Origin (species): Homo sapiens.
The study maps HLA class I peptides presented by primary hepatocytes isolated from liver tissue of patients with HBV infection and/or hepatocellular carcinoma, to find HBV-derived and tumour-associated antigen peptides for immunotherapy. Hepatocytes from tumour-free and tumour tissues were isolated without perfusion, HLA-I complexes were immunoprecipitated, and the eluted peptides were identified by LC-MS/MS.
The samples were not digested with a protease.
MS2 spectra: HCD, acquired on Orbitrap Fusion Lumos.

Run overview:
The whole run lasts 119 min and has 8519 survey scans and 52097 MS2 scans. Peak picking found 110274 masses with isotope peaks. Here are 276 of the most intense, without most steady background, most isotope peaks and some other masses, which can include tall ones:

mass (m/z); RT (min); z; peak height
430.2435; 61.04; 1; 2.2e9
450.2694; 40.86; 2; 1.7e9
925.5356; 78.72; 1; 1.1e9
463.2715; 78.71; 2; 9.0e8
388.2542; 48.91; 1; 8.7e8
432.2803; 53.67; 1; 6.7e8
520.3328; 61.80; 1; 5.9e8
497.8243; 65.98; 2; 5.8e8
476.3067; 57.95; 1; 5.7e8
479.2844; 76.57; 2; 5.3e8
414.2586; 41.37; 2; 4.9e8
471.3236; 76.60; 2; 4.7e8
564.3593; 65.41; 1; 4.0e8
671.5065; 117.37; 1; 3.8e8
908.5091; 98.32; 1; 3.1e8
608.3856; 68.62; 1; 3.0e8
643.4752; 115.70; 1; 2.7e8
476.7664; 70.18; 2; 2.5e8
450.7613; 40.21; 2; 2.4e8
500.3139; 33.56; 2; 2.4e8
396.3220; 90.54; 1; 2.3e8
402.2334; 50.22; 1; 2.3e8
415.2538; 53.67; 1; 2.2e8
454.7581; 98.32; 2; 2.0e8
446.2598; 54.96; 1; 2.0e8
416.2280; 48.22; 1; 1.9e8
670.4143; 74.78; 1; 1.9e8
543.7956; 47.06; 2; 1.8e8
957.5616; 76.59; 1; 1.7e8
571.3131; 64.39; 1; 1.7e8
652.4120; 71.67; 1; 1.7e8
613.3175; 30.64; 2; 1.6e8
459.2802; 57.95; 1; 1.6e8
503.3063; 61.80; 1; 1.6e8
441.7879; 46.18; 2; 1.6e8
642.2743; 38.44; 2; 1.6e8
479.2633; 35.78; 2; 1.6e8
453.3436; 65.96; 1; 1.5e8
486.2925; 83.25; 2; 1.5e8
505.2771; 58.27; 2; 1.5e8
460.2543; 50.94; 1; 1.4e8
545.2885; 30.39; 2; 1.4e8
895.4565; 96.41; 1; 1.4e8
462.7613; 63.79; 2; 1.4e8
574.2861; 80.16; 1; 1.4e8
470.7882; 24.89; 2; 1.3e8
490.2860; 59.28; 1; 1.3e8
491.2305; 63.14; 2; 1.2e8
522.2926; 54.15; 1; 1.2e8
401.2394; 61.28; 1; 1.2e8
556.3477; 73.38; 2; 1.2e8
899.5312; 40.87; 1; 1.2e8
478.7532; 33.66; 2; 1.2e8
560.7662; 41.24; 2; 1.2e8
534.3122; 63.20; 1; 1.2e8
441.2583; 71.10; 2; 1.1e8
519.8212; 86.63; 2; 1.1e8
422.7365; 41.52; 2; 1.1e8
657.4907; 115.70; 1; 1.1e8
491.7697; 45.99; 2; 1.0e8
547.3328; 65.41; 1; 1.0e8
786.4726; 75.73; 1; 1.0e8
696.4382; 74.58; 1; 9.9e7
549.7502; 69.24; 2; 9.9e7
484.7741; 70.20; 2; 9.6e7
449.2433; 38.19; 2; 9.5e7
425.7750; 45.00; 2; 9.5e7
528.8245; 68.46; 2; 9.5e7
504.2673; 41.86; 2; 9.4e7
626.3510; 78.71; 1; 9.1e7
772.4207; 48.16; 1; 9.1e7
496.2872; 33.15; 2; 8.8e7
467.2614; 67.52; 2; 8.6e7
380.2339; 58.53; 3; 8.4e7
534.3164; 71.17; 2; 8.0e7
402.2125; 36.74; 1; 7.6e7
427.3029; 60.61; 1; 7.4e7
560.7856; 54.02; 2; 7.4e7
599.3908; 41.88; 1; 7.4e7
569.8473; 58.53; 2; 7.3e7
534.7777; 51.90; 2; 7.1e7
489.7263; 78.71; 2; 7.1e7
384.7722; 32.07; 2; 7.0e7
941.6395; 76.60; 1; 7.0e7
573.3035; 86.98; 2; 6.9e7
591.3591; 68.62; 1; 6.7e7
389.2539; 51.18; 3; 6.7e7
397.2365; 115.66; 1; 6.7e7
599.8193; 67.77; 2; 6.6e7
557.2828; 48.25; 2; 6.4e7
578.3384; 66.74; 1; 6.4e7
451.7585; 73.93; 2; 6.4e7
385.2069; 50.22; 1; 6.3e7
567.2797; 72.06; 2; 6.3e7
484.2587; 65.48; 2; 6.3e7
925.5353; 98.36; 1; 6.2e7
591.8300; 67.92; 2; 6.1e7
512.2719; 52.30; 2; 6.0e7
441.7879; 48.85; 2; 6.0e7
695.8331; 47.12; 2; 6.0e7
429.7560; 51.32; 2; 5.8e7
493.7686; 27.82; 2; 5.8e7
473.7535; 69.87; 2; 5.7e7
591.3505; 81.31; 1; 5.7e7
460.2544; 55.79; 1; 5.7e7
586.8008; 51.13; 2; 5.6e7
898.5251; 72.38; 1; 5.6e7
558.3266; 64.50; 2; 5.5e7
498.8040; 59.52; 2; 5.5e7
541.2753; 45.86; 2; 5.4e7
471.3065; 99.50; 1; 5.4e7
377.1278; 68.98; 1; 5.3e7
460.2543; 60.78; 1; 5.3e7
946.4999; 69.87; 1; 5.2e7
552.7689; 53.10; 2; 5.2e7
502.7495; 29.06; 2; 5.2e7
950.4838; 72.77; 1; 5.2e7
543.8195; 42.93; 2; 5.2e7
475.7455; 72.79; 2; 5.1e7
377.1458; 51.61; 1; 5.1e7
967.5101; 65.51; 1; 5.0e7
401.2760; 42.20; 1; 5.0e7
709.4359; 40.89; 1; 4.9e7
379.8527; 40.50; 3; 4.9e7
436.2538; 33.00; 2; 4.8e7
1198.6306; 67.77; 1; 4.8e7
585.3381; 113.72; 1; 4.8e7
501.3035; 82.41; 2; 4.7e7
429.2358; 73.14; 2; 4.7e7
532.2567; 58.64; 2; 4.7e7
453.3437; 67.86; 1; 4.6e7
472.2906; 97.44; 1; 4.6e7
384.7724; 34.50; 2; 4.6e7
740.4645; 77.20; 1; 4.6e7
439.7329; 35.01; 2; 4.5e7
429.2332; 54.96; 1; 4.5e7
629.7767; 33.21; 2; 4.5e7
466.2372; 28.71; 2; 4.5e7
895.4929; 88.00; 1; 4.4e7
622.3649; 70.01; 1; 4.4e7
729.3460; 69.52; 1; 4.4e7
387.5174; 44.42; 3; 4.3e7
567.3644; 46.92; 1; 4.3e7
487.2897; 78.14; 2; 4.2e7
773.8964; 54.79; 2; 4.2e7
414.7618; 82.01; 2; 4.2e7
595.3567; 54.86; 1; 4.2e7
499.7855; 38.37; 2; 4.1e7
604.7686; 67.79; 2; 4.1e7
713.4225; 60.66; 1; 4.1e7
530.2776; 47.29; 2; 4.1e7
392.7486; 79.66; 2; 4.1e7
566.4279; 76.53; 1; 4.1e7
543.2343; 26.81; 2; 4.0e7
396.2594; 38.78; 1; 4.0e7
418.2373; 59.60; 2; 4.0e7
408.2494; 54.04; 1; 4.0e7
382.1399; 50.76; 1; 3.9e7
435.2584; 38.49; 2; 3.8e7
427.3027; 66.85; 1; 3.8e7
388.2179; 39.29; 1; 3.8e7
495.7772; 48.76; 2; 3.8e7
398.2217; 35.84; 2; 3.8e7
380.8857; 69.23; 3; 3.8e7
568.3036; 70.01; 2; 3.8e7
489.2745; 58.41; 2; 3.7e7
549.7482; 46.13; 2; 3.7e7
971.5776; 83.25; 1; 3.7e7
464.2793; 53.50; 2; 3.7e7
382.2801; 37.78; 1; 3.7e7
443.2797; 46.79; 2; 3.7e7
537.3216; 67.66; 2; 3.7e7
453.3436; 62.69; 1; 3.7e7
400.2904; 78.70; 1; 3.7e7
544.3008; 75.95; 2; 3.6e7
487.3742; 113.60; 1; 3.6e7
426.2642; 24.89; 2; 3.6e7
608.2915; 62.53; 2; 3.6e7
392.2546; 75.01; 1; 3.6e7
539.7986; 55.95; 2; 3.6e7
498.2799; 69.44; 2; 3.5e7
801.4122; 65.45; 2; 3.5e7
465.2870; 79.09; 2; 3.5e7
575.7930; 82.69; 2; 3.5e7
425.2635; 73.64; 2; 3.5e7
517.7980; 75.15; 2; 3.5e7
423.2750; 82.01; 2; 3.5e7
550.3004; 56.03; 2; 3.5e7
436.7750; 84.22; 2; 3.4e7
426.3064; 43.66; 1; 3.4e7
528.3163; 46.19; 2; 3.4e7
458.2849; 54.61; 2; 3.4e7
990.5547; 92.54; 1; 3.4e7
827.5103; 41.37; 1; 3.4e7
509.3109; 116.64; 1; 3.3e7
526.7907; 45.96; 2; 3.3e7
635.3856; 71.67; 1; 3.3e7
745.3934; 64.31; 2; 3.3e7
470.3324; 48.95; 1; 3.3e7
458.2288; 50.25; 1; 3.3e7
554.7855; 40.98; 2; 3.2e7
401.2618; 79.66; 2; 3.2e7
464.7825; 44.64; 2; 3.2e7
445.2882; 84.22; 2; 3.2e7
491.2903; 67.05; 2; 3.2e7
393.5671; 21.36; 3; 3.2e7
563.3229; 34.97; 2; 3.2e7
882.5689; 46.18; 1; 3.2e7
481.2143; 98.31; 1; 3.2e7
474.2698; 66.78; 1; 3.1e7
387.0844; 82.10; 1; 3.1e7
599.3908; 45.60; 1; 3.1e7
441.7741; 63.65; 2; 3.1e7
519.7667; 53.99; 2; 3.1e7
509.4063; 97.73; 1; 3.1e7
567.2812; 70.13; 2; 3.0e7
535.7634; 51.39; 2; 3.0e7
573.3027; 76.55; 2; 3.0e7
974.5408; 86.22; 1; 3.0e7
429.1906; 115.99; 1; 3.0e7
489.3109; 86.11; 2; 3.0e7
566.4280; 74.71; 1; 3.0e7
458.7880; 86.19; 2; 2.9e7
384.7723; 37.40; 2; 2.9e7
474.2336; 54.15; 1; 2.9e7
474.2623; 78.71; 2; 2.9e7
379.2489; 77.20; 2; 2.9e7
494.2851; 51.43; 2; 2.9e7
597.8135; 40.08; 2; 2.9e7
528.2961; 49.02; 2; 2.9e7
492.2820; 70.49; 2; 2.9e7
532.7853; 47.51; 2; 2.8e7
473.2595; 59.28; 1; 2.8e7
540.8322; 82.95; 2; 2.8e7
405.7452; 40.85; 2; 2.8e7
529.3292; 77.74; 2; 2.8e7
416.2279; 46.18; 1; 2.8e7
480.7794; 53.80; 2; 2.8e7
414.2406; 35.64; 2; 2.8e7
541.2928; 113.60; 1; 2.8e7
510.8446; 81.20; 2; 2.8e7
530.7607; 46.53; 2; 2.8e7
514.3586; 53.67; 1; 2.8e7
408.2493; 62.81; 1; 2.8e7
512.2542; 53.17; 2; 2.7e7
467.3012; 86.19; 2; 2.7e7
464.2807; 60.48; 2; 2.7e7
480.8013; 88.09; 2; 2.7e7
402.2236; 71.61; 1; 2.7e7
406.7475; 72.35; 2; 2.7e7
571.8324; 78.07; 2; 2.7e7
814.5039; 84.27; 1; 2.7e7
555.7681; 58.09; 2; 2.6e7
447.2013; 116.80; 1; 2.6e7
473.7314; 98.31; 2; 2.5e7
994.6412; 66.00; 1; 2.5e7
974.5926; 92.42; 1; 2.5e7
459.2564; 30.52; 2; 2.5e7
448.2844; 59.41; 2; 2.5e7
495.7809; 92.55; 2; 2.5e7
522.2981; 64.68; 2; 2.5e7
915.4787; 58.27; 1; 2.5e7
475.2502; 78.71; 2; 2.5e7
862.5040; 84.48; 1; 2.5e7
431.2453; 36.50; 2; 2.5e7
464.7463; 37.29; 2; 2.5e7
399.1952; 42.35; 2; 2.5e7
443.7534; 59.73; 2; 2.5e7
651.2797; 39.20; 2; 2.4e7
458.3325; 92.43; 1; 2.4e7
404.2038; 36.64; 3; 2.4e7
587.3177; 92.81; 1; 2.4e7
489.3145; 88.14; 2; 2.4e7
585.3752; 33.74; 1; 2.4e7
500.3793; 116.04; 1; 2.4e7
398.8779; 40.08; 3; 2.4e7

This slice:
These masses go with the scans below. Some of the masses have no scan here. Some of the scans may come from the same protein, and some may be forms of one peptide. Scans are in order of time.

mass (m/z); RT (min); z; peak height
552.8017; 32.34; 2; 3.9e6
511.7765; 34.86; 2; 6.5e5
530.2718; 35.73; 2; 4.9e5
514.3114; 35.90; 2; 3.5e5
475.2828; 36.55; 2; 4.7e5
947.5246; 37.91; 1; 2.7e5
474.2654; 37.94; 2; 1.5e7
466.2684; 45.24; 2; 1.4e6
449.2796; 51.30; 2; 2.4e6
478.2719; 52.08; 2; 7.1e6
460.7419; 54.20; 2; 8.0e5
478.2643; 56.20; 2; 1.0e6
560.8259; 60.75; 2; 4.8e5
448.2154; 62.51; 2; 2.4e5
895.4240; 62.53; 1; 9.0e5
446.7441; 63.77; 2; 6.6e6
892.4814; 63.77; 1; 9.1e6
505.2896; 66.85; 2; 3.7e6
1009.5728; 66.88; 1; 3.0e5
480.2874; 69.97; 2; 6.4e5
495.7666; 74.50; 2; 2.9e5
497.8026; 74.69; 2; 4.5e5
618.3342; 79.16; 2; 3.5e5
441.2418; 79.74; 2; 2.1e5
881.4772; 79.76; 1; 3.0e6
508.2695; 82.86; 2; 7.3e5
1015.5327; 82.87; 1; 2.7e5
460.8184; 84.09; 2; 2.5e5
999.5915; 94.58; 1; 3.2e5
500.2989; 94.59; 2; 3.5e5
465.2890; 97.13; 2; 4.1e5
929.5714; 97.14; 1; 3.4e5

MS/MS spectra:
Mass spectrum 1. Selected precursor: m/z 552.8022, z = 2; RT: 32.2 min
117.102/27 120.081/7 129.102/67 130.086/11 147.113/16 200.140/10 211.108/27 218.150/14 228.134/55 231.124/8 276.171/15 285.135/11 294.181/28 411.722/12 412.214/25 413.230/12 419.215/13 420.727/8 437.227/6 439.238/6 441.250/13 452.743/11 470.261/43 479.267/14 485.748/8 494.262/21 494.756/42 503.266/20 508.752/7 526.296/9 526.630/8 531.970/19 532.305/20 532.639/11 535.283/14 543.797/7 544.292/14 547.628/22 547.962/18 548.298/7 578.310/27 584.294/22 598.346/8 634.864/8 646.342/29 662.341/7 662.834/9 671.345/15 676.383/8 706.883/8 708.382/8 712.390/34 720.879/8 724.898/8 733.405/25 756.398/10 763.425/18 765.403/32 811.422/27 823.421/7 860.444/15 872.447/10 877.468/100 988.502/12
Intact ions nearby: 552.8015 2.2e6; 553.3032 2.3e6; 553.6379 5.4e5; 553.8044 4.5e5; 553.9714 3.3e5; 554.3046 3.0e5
Rank 1: VQNGKHFKF, 99%
Explained peaks: immonium F = 120.081, a2 = 200.140, b2-17 = 211.108, b2 = 228.134, y2-18 = 276.171, HF internal = 285.135, y2 = 294.181, KHF internal = 413.230, NGKH internal = 437.227, y7(2+) = 439.238, y3 = 441.250, b8(2+) = 470.261, y8-17(2+) = 494.756, y8(2+) = 503.266, p-18(2+) = 543.797, p-17(2+) = 544.292, y4 = 578.310, b6-18 = 646.342, y6 = 763.425, b7 = 811.422, y7-17 = 860.444, y7 = 877.468, y8-17 = 988.502

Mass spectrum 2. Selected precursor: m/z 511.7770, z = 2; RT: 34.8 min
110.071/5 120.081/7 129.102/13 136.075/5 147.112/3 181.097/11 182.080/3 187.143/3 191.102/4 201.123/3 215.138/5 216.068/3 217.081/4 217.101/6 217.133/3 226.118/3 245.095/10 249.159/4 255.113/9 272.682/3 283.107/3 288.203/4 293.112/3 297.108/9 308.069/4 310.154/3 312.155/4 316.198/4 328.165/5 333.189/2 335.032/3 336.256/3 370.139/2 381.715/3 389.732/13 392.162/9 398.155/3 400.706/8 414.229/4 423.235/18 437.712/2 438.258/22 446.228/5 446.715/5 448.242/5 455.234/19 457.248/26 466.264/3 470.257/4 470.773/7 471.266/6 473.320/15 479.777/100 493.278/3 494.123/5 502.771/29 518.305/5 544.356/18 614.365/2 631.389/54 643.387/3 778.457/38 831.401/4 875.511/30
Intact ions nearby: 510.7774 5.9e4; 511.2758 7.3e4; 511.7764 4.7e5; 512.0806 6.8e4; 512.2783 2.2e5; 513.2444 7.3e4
Rank 1: M[+15.9949]PFSAGKRI, 99%
Explained peaks: immonium F = 120.081, b2-64 = 181.097, a2 = 217.101, b2 = 245.095, y5(2+) = 272.682, y2 = 288.203, y6(2+) = 316.198, b3-64 = 328.165, y7(2+) = 389.732, b3 = 392.162, b8-17(2+) = 437.712, y8(2+) = 438.258, b8(2+) = 446.228, y4 = 473.320, p-64(2+) = 479.777, p-18(2+) = 502.771, y5 = 544.356, y6-17 = 614.365, y6 = 631.389, y7 = 778.457, y8 = 875.511

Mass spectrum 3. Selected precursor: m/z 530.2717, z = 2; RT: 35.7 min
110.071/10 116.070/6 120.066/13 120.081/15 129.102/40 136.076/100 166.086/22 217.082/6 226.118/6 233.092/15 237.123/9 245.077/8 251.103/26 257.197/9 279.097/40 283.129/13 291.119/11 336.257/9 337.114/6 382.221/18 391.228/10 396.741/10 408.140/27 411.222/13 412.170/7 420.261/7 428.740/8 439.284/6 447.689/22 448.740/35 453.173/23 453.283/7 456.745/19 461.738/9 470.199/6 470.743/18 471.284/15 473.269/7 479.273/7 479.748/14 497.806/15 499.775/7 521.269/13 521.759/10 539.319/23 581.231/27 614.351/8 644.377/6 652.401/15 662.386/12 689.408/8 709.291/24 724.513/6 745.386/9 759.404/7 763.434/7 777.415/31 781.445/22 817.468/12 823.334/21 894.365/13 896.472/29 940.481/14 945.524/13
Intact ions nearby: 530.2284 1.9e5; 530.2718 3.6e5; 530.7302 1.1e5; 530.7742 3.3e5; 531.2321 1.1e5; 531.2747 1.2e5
Rank 1: YDEIKKYT, 99%
Explained peaks: y1 = 120.066, immonium Y = 136.076, DE-28 internal = 217.082, DE internal = 245.077, a2 = 251.103, KK internal = 257.197, b2 = 279.097, y2 = 283.129, y6-18(2+) = 382.221, y6(2+) = 391.228, b3 = 408.140, y3 = 411.222, KKY internal = 420.261, y7(2+) = 448.740, b7-18(2+) = 461.738, b7(2+) = 470.743, p-18(2+) = 521.269, p-17(2+) = 521.759, y4 = 539.319, y5 = 652.401, b6-18 = 759.404, y6-18 = 763.434, b6 = 777.415, y6 = 781.445, y7 = 896.472, b7 = 940.481

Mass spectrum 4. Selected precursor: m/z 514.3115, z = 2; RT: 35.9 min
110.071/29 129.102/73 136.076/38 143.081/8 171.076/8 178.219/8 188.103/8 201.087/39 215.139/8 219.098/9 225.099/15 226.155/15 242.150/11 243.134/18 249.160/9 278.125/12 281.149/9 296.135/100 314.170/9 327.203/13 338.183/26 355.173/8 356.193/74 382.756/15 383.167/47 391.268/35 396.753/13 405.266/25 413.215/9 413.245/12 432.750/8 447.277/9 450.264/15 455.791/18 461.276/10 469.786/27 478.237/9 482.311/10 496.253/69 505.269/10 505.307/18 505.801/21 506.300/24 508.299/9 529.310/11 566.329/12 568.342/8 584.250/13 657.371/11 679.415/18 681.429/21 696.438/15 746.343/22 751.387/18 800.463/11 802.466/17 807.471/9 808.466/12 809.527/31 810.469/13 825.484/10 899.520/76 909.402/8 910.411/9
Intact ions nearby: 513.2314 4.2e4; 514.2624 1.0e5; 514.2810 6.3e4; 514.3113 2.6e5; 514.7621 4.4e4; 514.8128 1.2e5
Rank 1: KPTKIQIEA, 99%
Explained peaks: y2-18 = 201.087, y2 = 219.098, b2 = 226.155, y3-18 = 314.170, b3 = 327.203, b7-17(2+) = 396.753, b7(2+) = 405.266, y8(2+) = 450.264, b8-17(2+) = 461.276, b8(2+) = 469.786, p-18(2+) = 505.307, p-17(2+) = 505.801, p-17(2+)+i = 506.300, PTKIQ internal = 568.342, b6-17 = 679.415, PTKIQI internal = 681.429, b6 = 696.438, y7 = 802.466, b7 = 809.527, y8 = 899.520

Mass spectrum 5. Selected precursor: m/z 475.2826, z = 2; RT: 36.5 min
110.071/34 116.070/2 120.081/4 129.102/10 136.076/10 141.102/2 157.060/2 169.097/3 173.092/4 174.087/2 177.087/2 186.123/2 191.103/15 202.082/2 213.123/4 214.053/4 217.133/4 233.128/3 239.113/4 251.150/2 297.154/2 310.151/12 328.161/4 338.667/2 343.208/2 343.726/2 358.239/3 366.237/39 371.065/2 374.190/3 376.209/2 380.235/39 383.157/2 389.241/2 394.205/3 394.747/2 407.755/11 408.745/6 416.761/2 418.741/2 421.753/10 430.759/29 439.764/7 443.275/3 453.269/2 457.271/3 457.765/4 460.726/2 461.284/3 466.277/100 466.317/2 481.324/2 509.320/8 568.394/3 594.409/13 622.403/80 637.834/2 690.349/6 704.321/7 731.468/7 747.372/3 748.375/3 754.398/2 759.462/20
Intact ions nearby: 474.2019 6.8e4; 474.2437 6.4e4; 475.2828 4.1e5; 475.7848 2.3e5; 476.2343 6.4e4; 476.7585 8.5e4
Rank 1: APRIALHTA, 99%
Explained peaks: immonium H = 110.071, a2 = 141.102, b2 = 169.097, y2-18 = 173.092, y2 = 191.103, HT internal = 239.113, LH internal = 251.150, y3-18 = 310.151, y3 = 328.161, b7(2+) = 380.235, b8-18(2+) = 421.753, b8(2+) = 430.759, y8(2+) = 439.764, p-18(2+) = 466.277, a5 = 481.324, b5 = 509.320, a6 = 594.409, b6 = 622.403, a7 = 731.468, b7 = 759.462

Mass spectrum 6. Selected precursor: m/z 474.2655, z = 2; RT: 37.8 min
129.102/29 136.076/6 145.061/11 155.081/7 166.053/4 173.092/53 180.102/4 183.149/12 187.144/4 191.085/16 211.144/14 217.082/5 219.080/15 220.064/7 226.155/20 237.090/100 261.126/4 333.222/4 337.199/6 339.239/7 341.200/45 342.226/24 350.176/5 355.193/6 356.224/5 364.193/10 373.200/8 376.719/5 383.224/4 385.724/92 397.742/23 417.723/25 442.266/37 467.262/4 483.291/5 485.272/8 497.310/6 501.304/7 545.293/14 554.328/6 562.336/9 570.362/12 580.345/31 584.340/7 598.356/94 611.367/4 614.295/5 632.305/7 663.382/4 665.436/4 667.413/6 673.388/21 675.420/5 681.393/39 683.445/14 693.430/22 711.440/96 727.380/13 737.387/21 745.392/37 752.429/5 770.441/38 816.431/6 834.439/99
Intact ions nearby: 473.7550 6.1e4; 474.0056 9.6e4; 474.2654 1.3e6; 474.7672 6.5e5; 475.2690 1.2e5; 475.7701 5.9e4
Rank 1: IPKGTTIM[+15.9949]A, 99%
Explained peaks: y2-64 = 173.092, a2 = 183.149, b2 = 211.144, y2-18 = 219.080, PK internal = 226.155, y2 = 237.090, IM[+15.9949] internal = 261.126, b3 = 339.239, y3 = 350.176, b7(2+) = 356.224, y8-64(2+) = 385.724, y8(2+) = 417.723, p-64(2+) = 442.266, PKGTT internal = 485.272, b5 = 497.310, y6-64 = 545.293, a6 = 570.362, b6-18 = 580.345, b6 = 598.356, y7-64 = 673.388, a7 = 683.445, b7-18 = 693.430, b7 = 711.440, y7 = 737.387, y8-64 = 770.441, y8-18 = 816.431, y8 = 834.439

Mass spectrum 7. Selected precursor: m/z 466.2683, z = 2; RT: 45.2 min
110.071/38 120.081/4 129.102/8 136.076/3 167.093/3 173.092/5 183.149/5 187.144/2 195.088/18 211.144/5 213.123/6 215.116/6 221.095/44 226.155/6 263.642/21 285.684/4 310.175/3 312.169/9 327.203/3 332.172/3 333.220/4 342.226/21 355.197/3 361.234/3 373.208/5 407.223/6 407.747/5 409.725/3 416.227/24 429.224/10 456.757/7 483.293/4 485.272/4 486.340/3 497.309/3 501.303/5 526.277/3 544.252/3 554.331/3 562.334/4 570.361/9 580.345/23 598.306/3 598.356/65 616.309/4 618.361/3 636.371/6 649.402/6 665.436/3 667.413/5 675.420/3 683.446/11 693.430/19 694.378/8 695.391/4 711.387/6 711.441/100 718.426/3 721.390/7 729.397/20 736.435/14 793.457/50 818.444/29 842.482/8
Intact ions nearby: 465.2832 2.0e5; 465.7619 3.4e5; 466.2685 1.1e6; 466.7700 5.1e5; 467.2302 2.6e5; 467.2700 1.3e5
Relative to scan 6, this peptide measures about 15.99 Da lighter. Recurring here: scan 6's b2, b5, b6 and b7. Shifted by that mass, divided by the ion's charge: that scan's y2 to 221.095, y7 to 721.390, y8 to 818.444, y8(2+) to 409.725.
Rank 1: IPKGTTIMA, 99%
Explained peaks: a2 = 183.149, b2 = 211.144, y2 = 221.095, PK internal = 226.155, GTTI internal = 373.208, y8(2+) = 409.725, PKGTT internal = 485.272, b5 = 497.309, a6 = 570.361, b6-18 = 580.345, b6 = 598.356, a7 = 683.446, b7-18 = 693.430, b7 = 711.441, y7 = 721.390, y8 = 818.444, b8 = 842.482

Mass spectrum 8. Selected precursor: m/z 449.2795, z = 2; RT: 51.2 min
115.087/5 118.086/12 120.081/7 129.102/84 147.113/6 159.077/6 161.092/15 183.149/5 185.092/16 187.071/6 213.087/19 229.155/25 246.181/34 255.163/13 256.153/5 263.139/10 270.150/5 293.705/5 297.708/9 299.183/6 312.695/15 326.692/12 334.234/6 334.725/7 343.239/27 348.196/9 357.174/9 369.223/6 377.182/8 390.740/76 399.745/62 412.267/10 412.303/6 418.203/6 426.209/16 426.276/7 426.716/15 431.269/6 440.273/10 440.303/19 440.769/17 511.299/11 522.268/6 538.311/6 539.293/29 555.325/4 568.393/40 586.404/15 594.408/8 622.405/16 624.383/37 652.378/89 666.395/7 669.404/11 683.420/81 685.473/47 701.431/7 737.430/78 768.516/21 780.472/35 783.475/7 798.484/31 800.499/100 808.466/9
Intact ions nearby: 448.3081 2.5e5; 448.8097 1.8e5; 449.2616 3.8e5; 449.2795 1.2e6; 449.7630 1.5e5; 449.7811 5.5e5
Rank 1: PDGRIIKV, 90%
Explained peaks: y1 = 118.086, a2 = 185.092, b2 = 213.087, y2-17 = 229.155, y2 = 246.181, b5(2+) = 270.150, b6(2+) = 326.692, y6-17(2+) = 334.725, y6(2+) = 343.239, b7(2+) = 390.740, b4 = 426.209, p-18(2+) = 440.273, p-17(2+) = 440.769, a5 = 511.299, b5-17 = 522.268, b5 = 539.293, a6 = 624.383, b6 = 652.378, y6 = 685.473, b7 = 780.472, y7-17 = 783.475, y7 = 800.499

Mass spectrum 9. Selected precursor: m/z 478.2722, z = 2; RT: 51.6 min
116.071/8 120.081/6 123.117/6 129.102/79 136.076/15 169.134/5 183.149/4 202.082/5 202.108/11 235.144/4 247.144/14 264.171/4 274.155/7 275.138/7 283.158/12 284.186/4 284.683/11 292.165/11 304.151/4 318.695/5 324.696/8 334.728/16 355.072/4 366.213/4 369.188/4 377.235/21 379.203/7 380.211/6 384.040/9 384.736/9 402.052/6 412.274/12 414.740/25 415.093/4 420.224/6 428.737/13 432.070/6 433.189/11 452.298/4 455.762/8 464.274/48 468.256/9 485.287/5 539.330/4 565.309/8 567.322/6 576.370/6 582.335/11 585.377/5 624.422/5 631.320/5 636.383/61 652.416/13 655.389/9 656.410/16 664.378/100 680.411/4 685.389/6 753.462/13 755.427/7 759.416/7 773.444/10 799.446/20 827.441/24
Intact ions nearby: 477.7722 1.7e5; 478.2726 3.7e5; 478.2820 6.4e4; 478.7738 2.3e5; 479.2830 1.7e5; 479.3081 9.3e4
Rank 1: KYAINPHL, 85%
Explained peaks: immonium Y = 136.076, a2 = 264.171, b2-18 = 274.155, b2-17 = 275.138, b2 = 292.165, y3 = 366.213, y6 = 664.378, y7 = 827.441

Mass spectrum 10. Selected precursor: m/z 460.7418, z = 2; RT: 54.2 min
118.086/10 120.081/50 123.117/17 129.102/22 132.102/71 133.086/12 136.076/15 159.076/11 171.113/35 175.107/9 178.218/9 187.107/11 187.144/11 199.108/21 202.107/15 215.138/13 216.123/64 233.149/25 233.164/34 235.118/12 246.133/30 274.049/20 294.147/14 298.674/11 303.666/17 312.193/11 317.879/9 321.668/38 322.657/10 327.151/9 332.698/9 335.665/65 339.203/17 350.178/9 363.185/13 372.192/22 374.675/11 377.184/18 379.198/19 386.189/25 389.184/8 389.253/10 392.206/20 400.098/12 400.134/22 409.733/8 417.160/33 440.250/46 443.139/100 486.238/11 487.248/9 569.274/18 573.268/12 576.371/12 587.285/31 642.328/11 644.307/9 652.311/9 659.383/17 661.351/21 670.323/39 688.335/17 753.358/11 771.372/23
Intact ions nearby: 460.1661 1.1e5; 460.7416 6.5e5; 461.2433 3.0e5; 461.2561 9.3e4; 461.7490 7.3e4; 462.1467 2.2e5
Rank 1: TPLQM[+15.9949]TTI, 95%
Explained peaks: y1 = 132.102, a2 = 171.113, b2 = 199.108, y2-18 = 215.138, y2 = 233.149, b3 = 312.193, PLQ internal = 339.203, LQM[+15.9949] internal = 389.184, b4 = 440.250, PLQM[+15.9949] internal = 486.238, b5-18 = 569.274, b5 = 587.285, b6-18 = 670.323, b6 = 688.335, b7-18 = 771.372

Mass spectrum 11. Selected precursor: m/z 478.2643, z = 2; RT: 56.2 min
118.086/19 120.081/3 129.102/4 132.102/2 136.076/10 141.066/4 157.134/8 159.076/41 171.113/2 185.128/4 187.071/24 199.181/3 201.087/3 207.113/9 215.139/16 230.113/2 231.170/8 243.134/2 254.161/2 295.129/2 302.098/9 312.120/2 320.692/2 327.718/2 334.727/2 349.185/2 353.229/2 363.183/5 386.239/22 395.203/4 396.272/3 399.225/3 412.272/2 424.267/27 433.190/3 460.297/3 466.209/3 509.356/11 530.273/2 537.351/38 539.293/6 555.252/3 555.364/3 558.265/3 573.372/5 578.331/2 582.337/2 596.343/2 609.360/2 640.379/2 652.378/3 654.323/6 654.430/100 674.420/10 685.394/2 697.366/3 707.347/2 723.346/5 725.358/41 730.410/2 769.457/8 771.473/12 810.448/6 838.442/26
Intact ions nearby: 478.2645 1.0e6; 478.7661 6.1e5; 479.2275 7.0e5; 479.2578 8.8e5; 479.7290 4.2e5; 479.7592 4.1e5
Rank 1: DADPRVALV, 99%
Explained peaks: y1 = 118.086, AL-28 internal = 157.134, a2 = 159.076, VA internal = 171.113, AL internal = 185.128, b2 = 187.071, y2 = 231.170, PR internal = 254.161, b3 = 302.098, y6(2+) = 327.718, PRV internal = 353.229, b7(2+) = 363.183, PRVA internal = 424.267, PRVAL internal = 537.351, b5 = 555.252, b6 = 654.323, y6 = 654.430, a7 = 697.366, b7-18 = 707.347, b7 = 725.358, y7 = 769.457, a8 = 810.448, b8 = 838.442

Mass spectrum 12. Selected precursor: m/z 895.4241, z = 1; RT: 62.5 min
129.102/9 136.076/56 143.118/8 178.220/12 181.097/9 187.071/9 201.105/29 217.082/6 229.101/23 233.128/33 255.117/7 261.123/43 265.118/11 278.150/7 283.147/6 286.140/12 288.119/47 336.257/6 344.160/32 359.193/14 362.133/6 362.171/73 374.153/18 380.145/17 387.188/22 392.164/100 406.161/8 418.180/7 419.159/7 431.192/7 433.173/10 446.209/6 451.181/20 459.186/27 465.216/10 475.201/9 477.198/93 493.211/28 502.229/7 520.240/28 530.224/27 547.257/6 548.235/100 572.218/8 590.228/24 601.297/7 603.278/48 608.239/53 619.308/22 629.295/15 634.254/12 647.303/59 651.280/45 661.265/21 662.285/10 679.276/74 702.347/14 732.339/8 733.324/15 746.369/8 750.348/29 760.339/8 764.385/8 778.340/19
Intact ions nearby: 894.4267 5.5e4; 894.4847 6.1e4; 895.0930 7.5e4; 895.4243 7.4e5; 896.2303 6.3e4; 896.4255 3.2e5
Rank 1: MPYTDAVV, 99%
Explained peaks: immonium Y = 136.076, a2 = 201.105, b2 = 229.101, DAV internal = 286.140, TDA internal = 288.119, PYT-18 internal = 344.160, YTD-18 internal = 362.133, PYT internal = 362.171, YTD internal = 380.145, TDAV internal = 387.188, b3 = 392.164, YTDA internal = 451.181, a4 = 465.216, b4-18 = 475.201, PYTD internal = 477.198, b4 = 493.211, PYTDA internal = 548.235, b5-18 = 590.228, b5 = 608.239, PYTDAV internal = 647.303, a6 = 651.280, b6-18 = 661.265, b6 = 679.276, y7-18 = 746.369, a7 = 750.348, b7-18 = 760.339, y7 = 764.385, b7 = 778.340

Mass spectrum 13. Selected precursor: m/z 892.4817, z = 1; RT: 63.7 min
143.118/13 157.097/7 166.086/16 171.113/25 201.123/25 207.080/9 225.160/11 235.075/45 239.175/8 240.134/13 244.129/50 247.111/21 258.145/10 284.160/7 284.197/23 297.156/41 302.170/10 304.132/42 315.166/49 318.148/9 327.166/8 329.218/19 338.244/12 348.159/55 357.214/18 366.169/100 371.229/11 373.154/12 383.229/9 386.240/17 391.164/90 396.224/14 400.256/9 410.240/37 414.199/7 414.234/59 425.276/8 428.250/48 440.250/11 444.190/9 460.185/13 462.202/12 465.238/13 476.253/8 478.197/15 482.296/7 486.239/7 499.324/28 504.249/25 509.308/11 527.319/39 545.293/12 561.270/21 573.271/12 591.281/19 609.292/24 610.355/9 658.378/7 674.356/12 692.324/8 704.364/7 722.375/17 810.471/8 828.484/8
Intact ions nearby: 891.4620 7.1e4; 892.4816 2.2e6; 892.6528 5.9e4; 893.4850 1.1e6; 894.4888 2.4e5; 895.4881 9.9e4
Rank 1: AVISGVM[+15.9949]SL, 99%
Explained peaks: a2 = 143.118, b2 = 171.113, y2-18 = 201.123, ISG-18 internal = 240.134, SGV internal = 244.129, ISG internal = 258.145, b3 = 284.197, y3-64 = 302.170, GVM[+15.9949] internal = 304.132, y3-18 = 348.159, VISG internal = 357.214, y3 = 366.169, b4 = 371.229, SGVM[+15.9949] internal = 391.164, a5 = 400.256, b5-18 = 410.240, b5 = 428.250, y4 = 465.238, a6 = 499.324, y5-18 = 504.249, b6-18 = 509.308, b6 = 527.319, y6-64 = 545.293, y6-18 = 591.281, y6 = 609.292, b7-64 = 610.355, y7-64 = 658.378, b7 = 674.356, y7-18 = 704.364, y7 = 722.375, p-64 = 828.484

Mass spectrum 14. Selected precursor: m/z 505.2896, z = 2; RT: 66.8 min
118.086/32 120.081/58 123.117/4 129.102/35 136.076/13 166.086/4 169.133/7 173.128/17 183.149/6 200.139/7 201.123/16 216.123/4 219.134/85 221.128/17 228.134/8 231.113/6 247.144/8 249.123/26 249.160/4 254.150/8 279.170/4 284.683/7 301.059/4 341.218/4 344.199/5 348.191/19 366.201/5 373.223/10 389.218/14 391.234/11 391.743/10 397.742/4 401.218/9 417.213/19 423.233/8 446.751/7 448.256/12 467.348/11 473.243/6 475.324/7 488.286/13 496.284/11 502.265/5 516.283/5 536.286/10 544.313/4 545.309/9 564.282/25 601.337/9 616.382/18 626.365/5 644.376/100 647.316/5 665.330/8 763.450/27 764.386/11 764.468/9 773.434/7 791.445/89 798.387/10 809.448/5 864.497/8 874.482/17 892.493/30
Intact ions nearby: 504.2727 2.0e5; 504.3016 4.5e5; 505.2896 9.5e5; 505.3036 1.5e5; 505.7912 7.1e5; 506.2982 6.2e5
Rank 1: KVYGPVFTV, 99%
Explained peaks: y1 = 118.086, immonium F = 120.081, immonium Y = 136.076, y2-18 = 201.123, y2 = 219.134, FT-28 internal = 221.128, FT-18 internal = 231.113, VF internal = 247.144, FT internal = 249.123, GPV internal = 254.150, PVF internal = 344.199, y3-18 = 348.191, y3 = 366.201, b3-18 = 373.223, b3 = 391.234, GPVF internal = 401.218, VYGP internal = 417.213, b8(2+) = 446.751, b4 = 448.256, p-18(2+) = 496.284, y5-18 = 544.313, b5 = 545.309, y6-18 = 601.337, a6 = 616.382, b6-18 = 626.365, b6 = 644.376, a7 = 763.450, b7-18 = 773.434, b7 = 791.445, a8 = 864.497, b8-18 = 874.482, b8 = 892.493

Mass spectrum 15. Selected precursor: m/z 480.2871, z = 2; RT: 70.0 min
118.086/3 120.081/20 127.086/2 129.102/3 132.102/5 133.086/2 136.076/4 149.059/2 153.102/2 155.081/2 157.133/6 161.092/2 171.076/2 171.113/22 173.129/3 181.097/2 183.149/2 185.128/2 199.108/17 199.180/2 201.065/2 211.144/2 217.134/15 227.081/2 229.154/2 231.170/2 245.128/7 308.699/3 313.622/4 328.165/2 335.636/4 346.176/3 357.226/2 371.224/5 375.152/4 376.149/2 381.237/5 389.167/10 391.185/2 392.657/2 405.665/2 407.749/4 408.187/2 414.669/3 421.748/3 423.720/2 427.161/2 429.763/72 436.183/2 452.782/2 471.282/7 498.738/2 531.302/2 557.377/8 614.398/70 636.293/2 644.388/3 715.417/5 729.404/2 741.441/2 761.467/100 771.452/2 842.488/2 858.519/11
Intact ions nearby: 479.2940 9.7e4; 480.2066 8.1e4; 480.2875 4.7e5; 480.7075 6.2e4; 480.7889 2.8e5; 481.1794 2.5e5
Rank 1: TPFGGRLLV, 99%
Explained peaks: y1 = 118.086, immonium F = 120.081, a2 = 171.113, b2-18 = 181.097, b2 = 199.108, PF-28 internal = 217.134, y2 = 231.170, PF internal = 245.128, b3-18 = 328.165, b3 = 346.176, y7(2+) = 381.237, b8(2+) = 421.748, y8(2+) = 429.763, p-18(2+) = 471.282, y5 = 557.377, y6 = 614.398, b7 = 729.404, y7 = 761.467, b8 = 842.488, y8 = 858.519

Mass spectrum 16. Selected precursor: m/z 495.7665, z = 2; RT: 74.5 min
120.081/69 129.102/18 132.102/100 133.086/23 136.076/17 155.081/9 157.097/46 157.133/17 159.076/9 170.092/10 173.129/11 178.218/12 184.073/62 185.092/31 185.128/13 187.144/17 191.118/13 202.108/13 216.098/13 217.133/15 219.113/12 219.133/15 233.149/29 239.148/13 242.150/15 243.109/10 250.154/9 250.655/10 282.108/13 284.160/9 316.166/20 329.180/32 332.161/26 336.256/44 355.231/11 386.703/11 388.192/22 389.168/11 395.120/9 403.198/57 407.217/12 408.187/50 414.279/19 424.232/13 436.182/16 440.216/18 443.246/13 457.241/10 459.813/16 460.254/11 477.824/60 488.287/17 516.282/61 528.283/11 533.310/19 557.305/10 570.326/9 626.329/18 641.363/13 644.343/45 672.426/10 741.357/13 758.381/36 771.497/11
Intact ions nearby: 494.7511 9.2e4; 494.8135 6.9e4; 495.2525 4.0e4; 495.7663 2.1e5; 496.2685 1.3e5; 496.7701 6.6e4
Rank 1: SPFALQNTI, 99%
Explained peaks: immonium F = 120.081, y1 = 132.102, a2 = 157.097, AL-28 internal = 157.133, b2 = 185.092, AL internal = 185.128, FA-28 internal = 191.118, NT internal = 216.098, FA internal = 219.113, y2 = 233.149, LQ internal = 242.150, QN internal = 243.109, PFA internal = 316.166, y3-18 = 329.180, b3 = 332.161, b4 = 403.198, y4-18 = 457.241, FALQ internal = 460.254, a5 = 488.287, b5 = 516.282, PFALQ internal = 557.305, y5-18 = 570.326, b6-18 = 626.329, y6-18 = 641.363, b6 = 644.343, b7-17 = 741.357, b7 = 758.381

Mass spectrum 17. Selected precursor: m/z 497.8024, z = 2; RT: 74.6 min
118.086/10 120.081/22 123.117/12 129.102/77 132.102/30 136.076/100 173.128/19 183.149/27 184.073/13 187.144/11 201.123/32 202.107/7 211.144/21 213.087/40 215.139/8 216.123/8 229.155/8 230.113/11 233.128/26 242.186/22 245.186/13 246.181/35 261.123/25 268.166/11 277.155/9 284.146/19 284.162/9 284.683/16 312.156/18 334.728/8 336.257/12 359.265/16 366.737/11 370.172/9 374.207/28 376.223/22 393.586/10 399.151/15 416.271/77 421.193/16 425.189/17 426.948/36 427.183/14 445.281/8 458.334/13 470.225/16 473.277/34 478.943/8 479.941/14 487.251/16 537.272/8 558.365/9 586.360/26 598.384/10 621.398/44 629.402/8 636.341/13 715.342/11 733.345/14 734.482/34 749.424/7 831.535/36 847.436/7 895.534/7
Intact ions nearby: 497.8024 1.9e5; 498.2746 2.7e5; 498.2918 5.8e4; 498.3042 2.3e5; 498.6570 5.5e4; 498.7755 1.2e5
Rank 1: YPLYVLKV, 99%
Explained peaks: y1 = 118.086, immonium Y = 136.076, y2-17 = 229.155, a2 = 233.128, y2 = 246.181, b2 = 261.123, y3 = 359.265, b3 = 374.207, LYV internal = 376.223, y7(2+) = 416.271, y4 = 458.334, PLYV internal = 473.277, b4 = 537.272, PLYVL internal = 586.360, y5 = 621.398, b5 = 636.341, y6 = 734.482, b6 = 749.424, y7 = 831.535

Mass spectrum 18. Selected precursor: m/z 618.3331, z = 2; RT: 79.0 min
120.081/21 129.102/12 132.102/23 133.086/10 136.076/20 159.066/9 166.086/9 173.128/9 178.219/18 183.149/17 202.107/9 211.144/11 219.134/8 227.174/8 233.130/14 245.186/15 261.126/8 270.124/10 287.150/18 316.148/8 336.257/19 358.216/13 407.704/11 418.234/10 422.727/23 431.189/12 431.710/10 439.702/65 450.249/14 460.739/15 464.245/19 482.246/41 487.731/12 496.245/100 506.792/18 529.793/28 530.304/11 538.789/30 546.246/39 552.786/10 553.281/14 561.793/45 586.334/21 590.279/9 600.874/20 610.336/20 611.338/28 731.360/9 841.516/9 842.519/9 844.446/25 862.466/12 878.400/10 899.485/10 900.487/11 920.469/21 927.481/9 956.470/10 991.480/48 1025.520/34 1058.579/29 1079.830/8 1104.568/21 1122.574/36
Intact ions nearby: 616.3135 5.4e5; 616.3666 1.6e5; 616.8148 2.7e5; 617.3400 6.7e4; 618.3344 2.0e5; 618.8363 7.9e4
Rank 1: LPYRWQM[+15.9949]LI, 99%
Explained peaks: y1 = 132.102, immonium Y = 136.076, a2 = 183.149, b2 = 211.144, y2-18 = 227.174, y2 = 245.186, b6(2+) = 422.727, b7-17(2+) = 487.731, b7(2+) = 496.245, y8-64(2+) = 529.793, b4 = 530.304, b8(2+) = 552.786, y8-17(2+) = 553.281, y8(2+) = 561.793, p-64(2+) = 586.334, PYRWQ internal = 731.360, b6 = 844.446, y6 = 862.466, PYRWQM[+15.9949] internal = 878.400, b7-64 = 927.481, b7 = 991.480, y7 = 1025.520, y8-64 = 1058.579, b8 = 1104.568, y8 = 1122.574

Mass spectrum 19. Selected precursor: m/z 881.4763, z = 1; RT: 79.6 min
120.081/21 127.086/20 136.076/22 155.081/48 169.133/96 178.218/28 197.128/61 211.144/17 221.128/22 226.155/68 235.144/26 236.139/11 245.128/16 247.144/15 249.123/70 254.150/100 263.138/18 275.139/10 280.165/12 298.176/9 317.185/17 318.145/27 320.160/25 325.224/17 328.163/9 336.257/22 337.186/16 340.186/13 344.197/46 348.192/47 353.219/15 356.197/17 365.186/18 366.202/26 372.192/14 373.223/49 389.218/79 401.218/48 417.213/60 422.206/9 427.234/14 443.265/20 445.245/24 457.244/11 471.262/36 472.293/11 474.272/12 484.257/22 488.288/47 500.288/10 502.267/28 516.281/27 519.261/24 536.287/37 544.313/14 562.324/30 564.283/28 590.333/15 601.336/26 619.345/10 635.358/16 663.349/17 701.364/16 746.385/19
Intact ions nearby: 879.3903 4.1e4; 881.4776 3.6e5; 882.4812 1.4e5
Compared with scan 14, this peptide measures about 128.10 Da lighter. The peaks in common include that scan's y3. Shifted by that mass: scan 14's b3 to 263.138 (b2 here), b4 to 320.160 (b3 here), b5 to 417.213 (b4 here), b6 to 516.281 (b5 here), b7 to 663.349 (b6 here).
Rank 1: VYGPVFTV, 98%
Explained peaks: immonium F = 120.081, immonium Y = 136.076, a2 = 235.144, b2 = 263.138, b3 = 320.160, y3-18 = 348.192, y3 = 366.202, a4 = 389.218, b4 = 417.213, a5 = 488.288, b5 = 516.281, y5-18 = 544.313, y5 = 562.324, y6-18 = 601.336, y6 = 619.345, a6 = 635.358, b6 = 663.349, b7-18 = 746.385

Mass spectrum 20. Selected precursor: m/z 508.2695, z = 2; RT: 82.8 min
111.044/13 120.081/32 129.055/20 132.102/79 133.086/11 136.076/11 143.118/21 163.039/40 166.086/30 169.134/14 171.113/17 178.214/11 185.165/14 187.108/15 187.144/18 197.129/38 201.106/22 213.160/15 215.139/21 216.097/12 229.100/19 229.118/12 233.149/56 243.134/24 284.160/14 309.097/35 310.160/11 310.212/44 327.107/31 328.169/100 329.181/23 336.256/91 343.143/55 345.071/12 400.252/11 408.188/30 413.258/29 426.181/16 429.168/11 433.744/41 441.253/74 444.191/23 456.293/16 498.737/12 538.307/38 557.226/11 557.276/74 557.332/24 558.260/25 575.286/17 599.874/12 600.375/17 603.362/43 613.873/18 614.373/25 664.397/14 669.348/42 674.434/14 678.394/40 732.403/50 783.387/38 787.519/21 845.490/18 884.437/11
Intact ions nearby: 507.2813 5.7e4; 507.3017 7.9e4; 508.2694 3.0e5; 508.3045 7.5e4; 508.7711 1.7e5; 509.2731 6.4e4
Rank 1: MPVIPMNTI, 98%
Explained peaks: y1 = 132.102, a2 = 201.106, y2-18 = 215.139, b2 = 229.100, y2 = 233.149, b3-18 = 310.160, PVI internal = 310.212, b3 = 328.169, y3-18 = 329.181, PMN internal = 343.143, a4 = 413.258, b4 = 441.253, PMNT internal = 444.191, b5 = 538.307, y5-18 = 557.276, y5-17 = 558.260, y5 = 575.286, b6 = 669.348, b7 = 783.387, b8 = 884.437

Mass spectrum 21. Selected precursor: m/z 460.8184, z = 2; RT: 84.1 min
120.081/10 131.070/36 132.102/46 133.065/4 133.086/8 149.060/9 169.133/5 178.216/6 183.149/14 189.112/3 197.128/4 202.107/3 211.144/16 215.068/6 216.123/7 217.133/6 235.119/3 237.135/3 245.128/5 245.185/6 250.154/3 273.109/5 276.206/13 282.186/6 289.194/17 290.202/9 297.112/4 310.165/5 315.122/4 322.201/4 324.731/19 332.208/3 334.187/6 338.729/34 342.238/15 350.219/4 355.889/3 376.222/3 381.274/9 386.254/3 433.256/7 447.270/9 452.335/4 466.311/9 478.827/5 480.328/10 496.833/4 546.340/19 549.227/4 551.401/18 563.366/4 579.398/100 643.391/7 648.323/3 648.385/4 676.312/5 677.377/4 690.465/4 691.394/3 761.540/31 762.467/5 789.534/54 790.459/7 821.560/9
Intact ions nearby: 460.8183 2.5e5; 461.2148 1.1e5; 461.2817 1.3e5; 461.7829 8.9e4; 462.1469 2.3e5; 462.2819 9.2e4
Rank 1: VPRLIPLI, 99%
Explained peaks: y1 = 132.102, a2 = 169.133, IP-28 internal = 183.149, b2 = 197.128, IP internal = 211.144, y2 = 245.185, b5(2+) = 290.202, b6(2+) = 338.729, y3 = 342.238, b4 = 466.311, PRLI internal = 480.328, a5 = 551.401, b5 = 579.398, PRLIPL internal = 690.465, a7 = 761.540, b7 = 789.534, y7 = 821.560

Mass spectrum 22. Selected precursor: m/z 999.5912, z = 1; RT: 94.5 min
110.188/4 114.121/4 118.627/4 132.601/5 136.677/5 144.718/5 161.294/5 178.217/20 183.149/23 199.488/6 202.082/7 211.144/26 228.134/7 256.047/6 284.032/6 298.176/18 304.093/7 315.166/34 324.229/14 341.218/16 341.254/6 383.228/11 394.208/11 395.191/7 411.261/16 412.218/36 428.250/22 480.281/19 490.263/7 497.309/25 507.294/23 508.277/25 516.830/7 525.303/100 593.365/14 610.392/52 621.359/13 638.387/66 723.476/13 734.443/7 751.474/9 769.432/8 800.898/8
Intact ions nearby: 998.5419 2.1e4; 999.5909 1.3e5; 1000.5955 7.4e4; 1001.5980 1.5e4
Rank 1: IPISNILMV, 99%
Explained peaks: a2 = 183.149, SN internal = 202.082, b2 = 211.144, NI internal = 228.134, PIS internal = 298.176, ISN internal = 315.166, b3 = 324.229, NIL internal = 341.218, b4 = 411.261, PISN internal = 412.218, ISNI internal = 428.250, a5 = 497.309, b5-18 = 507.294, b5-17 = 508.277, b5 = 525.303, a6 = 610.392, b6-17 = 621.359, b6 = 638.387, a7 = 723.476, b7-17 = 734.443, b7 = 751.474

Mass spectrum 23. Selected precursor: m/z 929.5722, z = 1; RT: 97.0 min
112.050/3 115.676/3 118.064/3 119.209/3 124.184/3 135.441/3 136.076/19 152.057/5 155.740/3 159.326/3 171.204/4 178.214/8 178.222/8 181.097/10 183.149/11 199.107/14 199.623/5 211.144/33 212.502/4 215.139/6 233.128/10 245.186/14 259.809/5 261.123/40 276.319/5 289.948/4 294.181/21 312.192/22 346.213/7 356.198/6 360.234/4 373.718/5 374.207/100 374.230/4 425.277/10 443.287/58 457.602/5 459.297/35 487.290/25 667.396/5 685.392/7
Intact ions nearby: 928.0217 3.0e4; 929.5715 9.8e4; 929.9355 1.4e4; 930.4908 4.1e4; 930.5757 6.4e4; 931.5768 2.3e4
Rank 1: IPYIPTLI, 95%
Explained peaks: immonium Y = 136.076, PT-18 internal = 181.097, a2 = 183.149, PT internal = 199.107, b2 = 211.144, TL internal = 215.139, PY-28 internal = 233.128, y2 = 245.186, PY internal = 261.123, IPT-18 internal = 294.181, IPT internal = 312.192, a3 = 346.213, b3 = 374.207, y4-18 = 425.277, y4 = 443.287, a4 = 459.297, b4 = 487.290, b6 = 685.392

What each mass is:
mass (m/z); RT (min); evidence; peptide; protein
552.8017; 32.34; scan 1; VQNGKHFKF; FABP1
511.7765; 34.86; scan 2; M[+15.9949]PFSAGKRI; CYP2C8 (or a close relative)
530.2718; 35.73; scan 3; YDEIKKYT; SLC25A5
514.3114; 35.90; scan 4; KPTKIQIEA; DDX47
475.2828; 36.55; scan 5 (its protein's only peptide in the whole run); APRIALHTA; ORC3 (rests on one peptide)
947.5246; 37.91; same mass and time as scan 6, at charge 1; IPKGTTIM[+15.9949]A; CYP2C8
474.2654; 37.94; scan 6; IPKGTTIM[+15.9949]A; CYP2C8
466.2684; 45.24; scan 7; IPKGTTIMA; CYP2C8
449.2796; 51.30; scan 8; PDGRIIKV; ACTR2
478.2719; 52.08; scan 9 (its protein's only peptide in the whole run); KYAINPHL; NOB1 (rests on one peptide)
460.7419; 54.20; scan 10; TPLQM[+15.9949]TTI; TIMD4
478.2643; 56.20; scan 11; DADPRVALV; ZC3HAV1
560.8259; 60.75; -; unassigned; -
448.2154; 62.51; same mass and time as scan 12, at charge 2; MPYTDAVV; CYP2C8 (or a close relative)
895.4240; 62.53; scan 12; MPYTDAVV; CYP2C8 (or a close relative)
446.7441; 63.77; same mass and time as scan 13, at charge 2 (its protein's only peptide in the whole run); AVISGVM[+15.9949]SL; APOL6 (rests on one peptide)
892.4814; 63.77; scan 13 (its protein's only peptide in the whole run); AVISGVM[+15.9949]SL; APOL6 (rests on one peptide)
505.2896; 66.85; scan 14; KVYGPVFTV; CYP2C8 (or a close relative)
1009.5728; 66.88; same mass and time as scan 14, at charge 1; KVYGPVFTV; CYP2C8 (or a close relative)
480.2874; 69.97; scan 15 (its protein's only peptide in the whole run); TPFGGRLLV; FLYWCH1 (rests on one peptide)
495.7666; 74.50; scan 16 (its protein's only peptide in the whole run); SPFALQNTI; HTRA2 (rests on one peptide)
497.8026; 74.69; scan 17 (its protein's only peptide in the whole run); YPLYVLKV; CPB2 (rests on one peptide)
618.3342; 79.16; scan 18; LPYRWQM[+15.9949]LI; ZC3HAV1
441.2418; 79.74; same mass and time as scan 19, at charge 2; VYGPVFTV; CYP2C8 (or a close relative)
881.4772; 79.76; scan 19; VYGPVFTV; CYP2C8 (or a close relative)
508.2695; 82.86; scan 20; MPVIPMNTI; OGT
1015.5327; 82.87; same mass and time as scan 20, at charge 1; MPVIPMNTI; OGT
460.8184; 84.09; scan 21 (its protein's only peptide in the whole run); VPRLIPLI; CLASP2 (rests on one peptide)
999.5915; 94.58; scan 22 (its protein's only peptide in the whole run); IPISNILMV; IFI44L (rests on one peptide)
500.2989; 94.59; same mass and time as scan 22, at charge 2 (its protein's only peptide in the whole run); IPISNILMV; IFI44L (rests on one peptide)
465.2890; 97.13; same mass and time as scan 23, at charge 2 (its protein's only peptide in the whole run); IPYIPTLI; CSE1L (rests on one peptide)
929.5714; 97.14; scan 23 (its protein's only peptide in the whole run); IPYIPTLI; CSE1L (rests on one peptide)

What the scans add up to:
- Scans 2, 6, 7, 12, 14 and 19: 5 peptides of Cytochrome P450 2C8 (CYP2C8, P10632). These scans cover residues 59-67, 345-352, 381-389 and 426-434 of its 490 residues. 4 of the peptides could also come from a close relative.
- Scans 11 and 18: 2 peptides of Zinc finger CCCH-type antiviral protein 1 (ZC3HAV1, Q7Z2W4). These scans cover residues 481-489 and 534-542 of its 902 residues.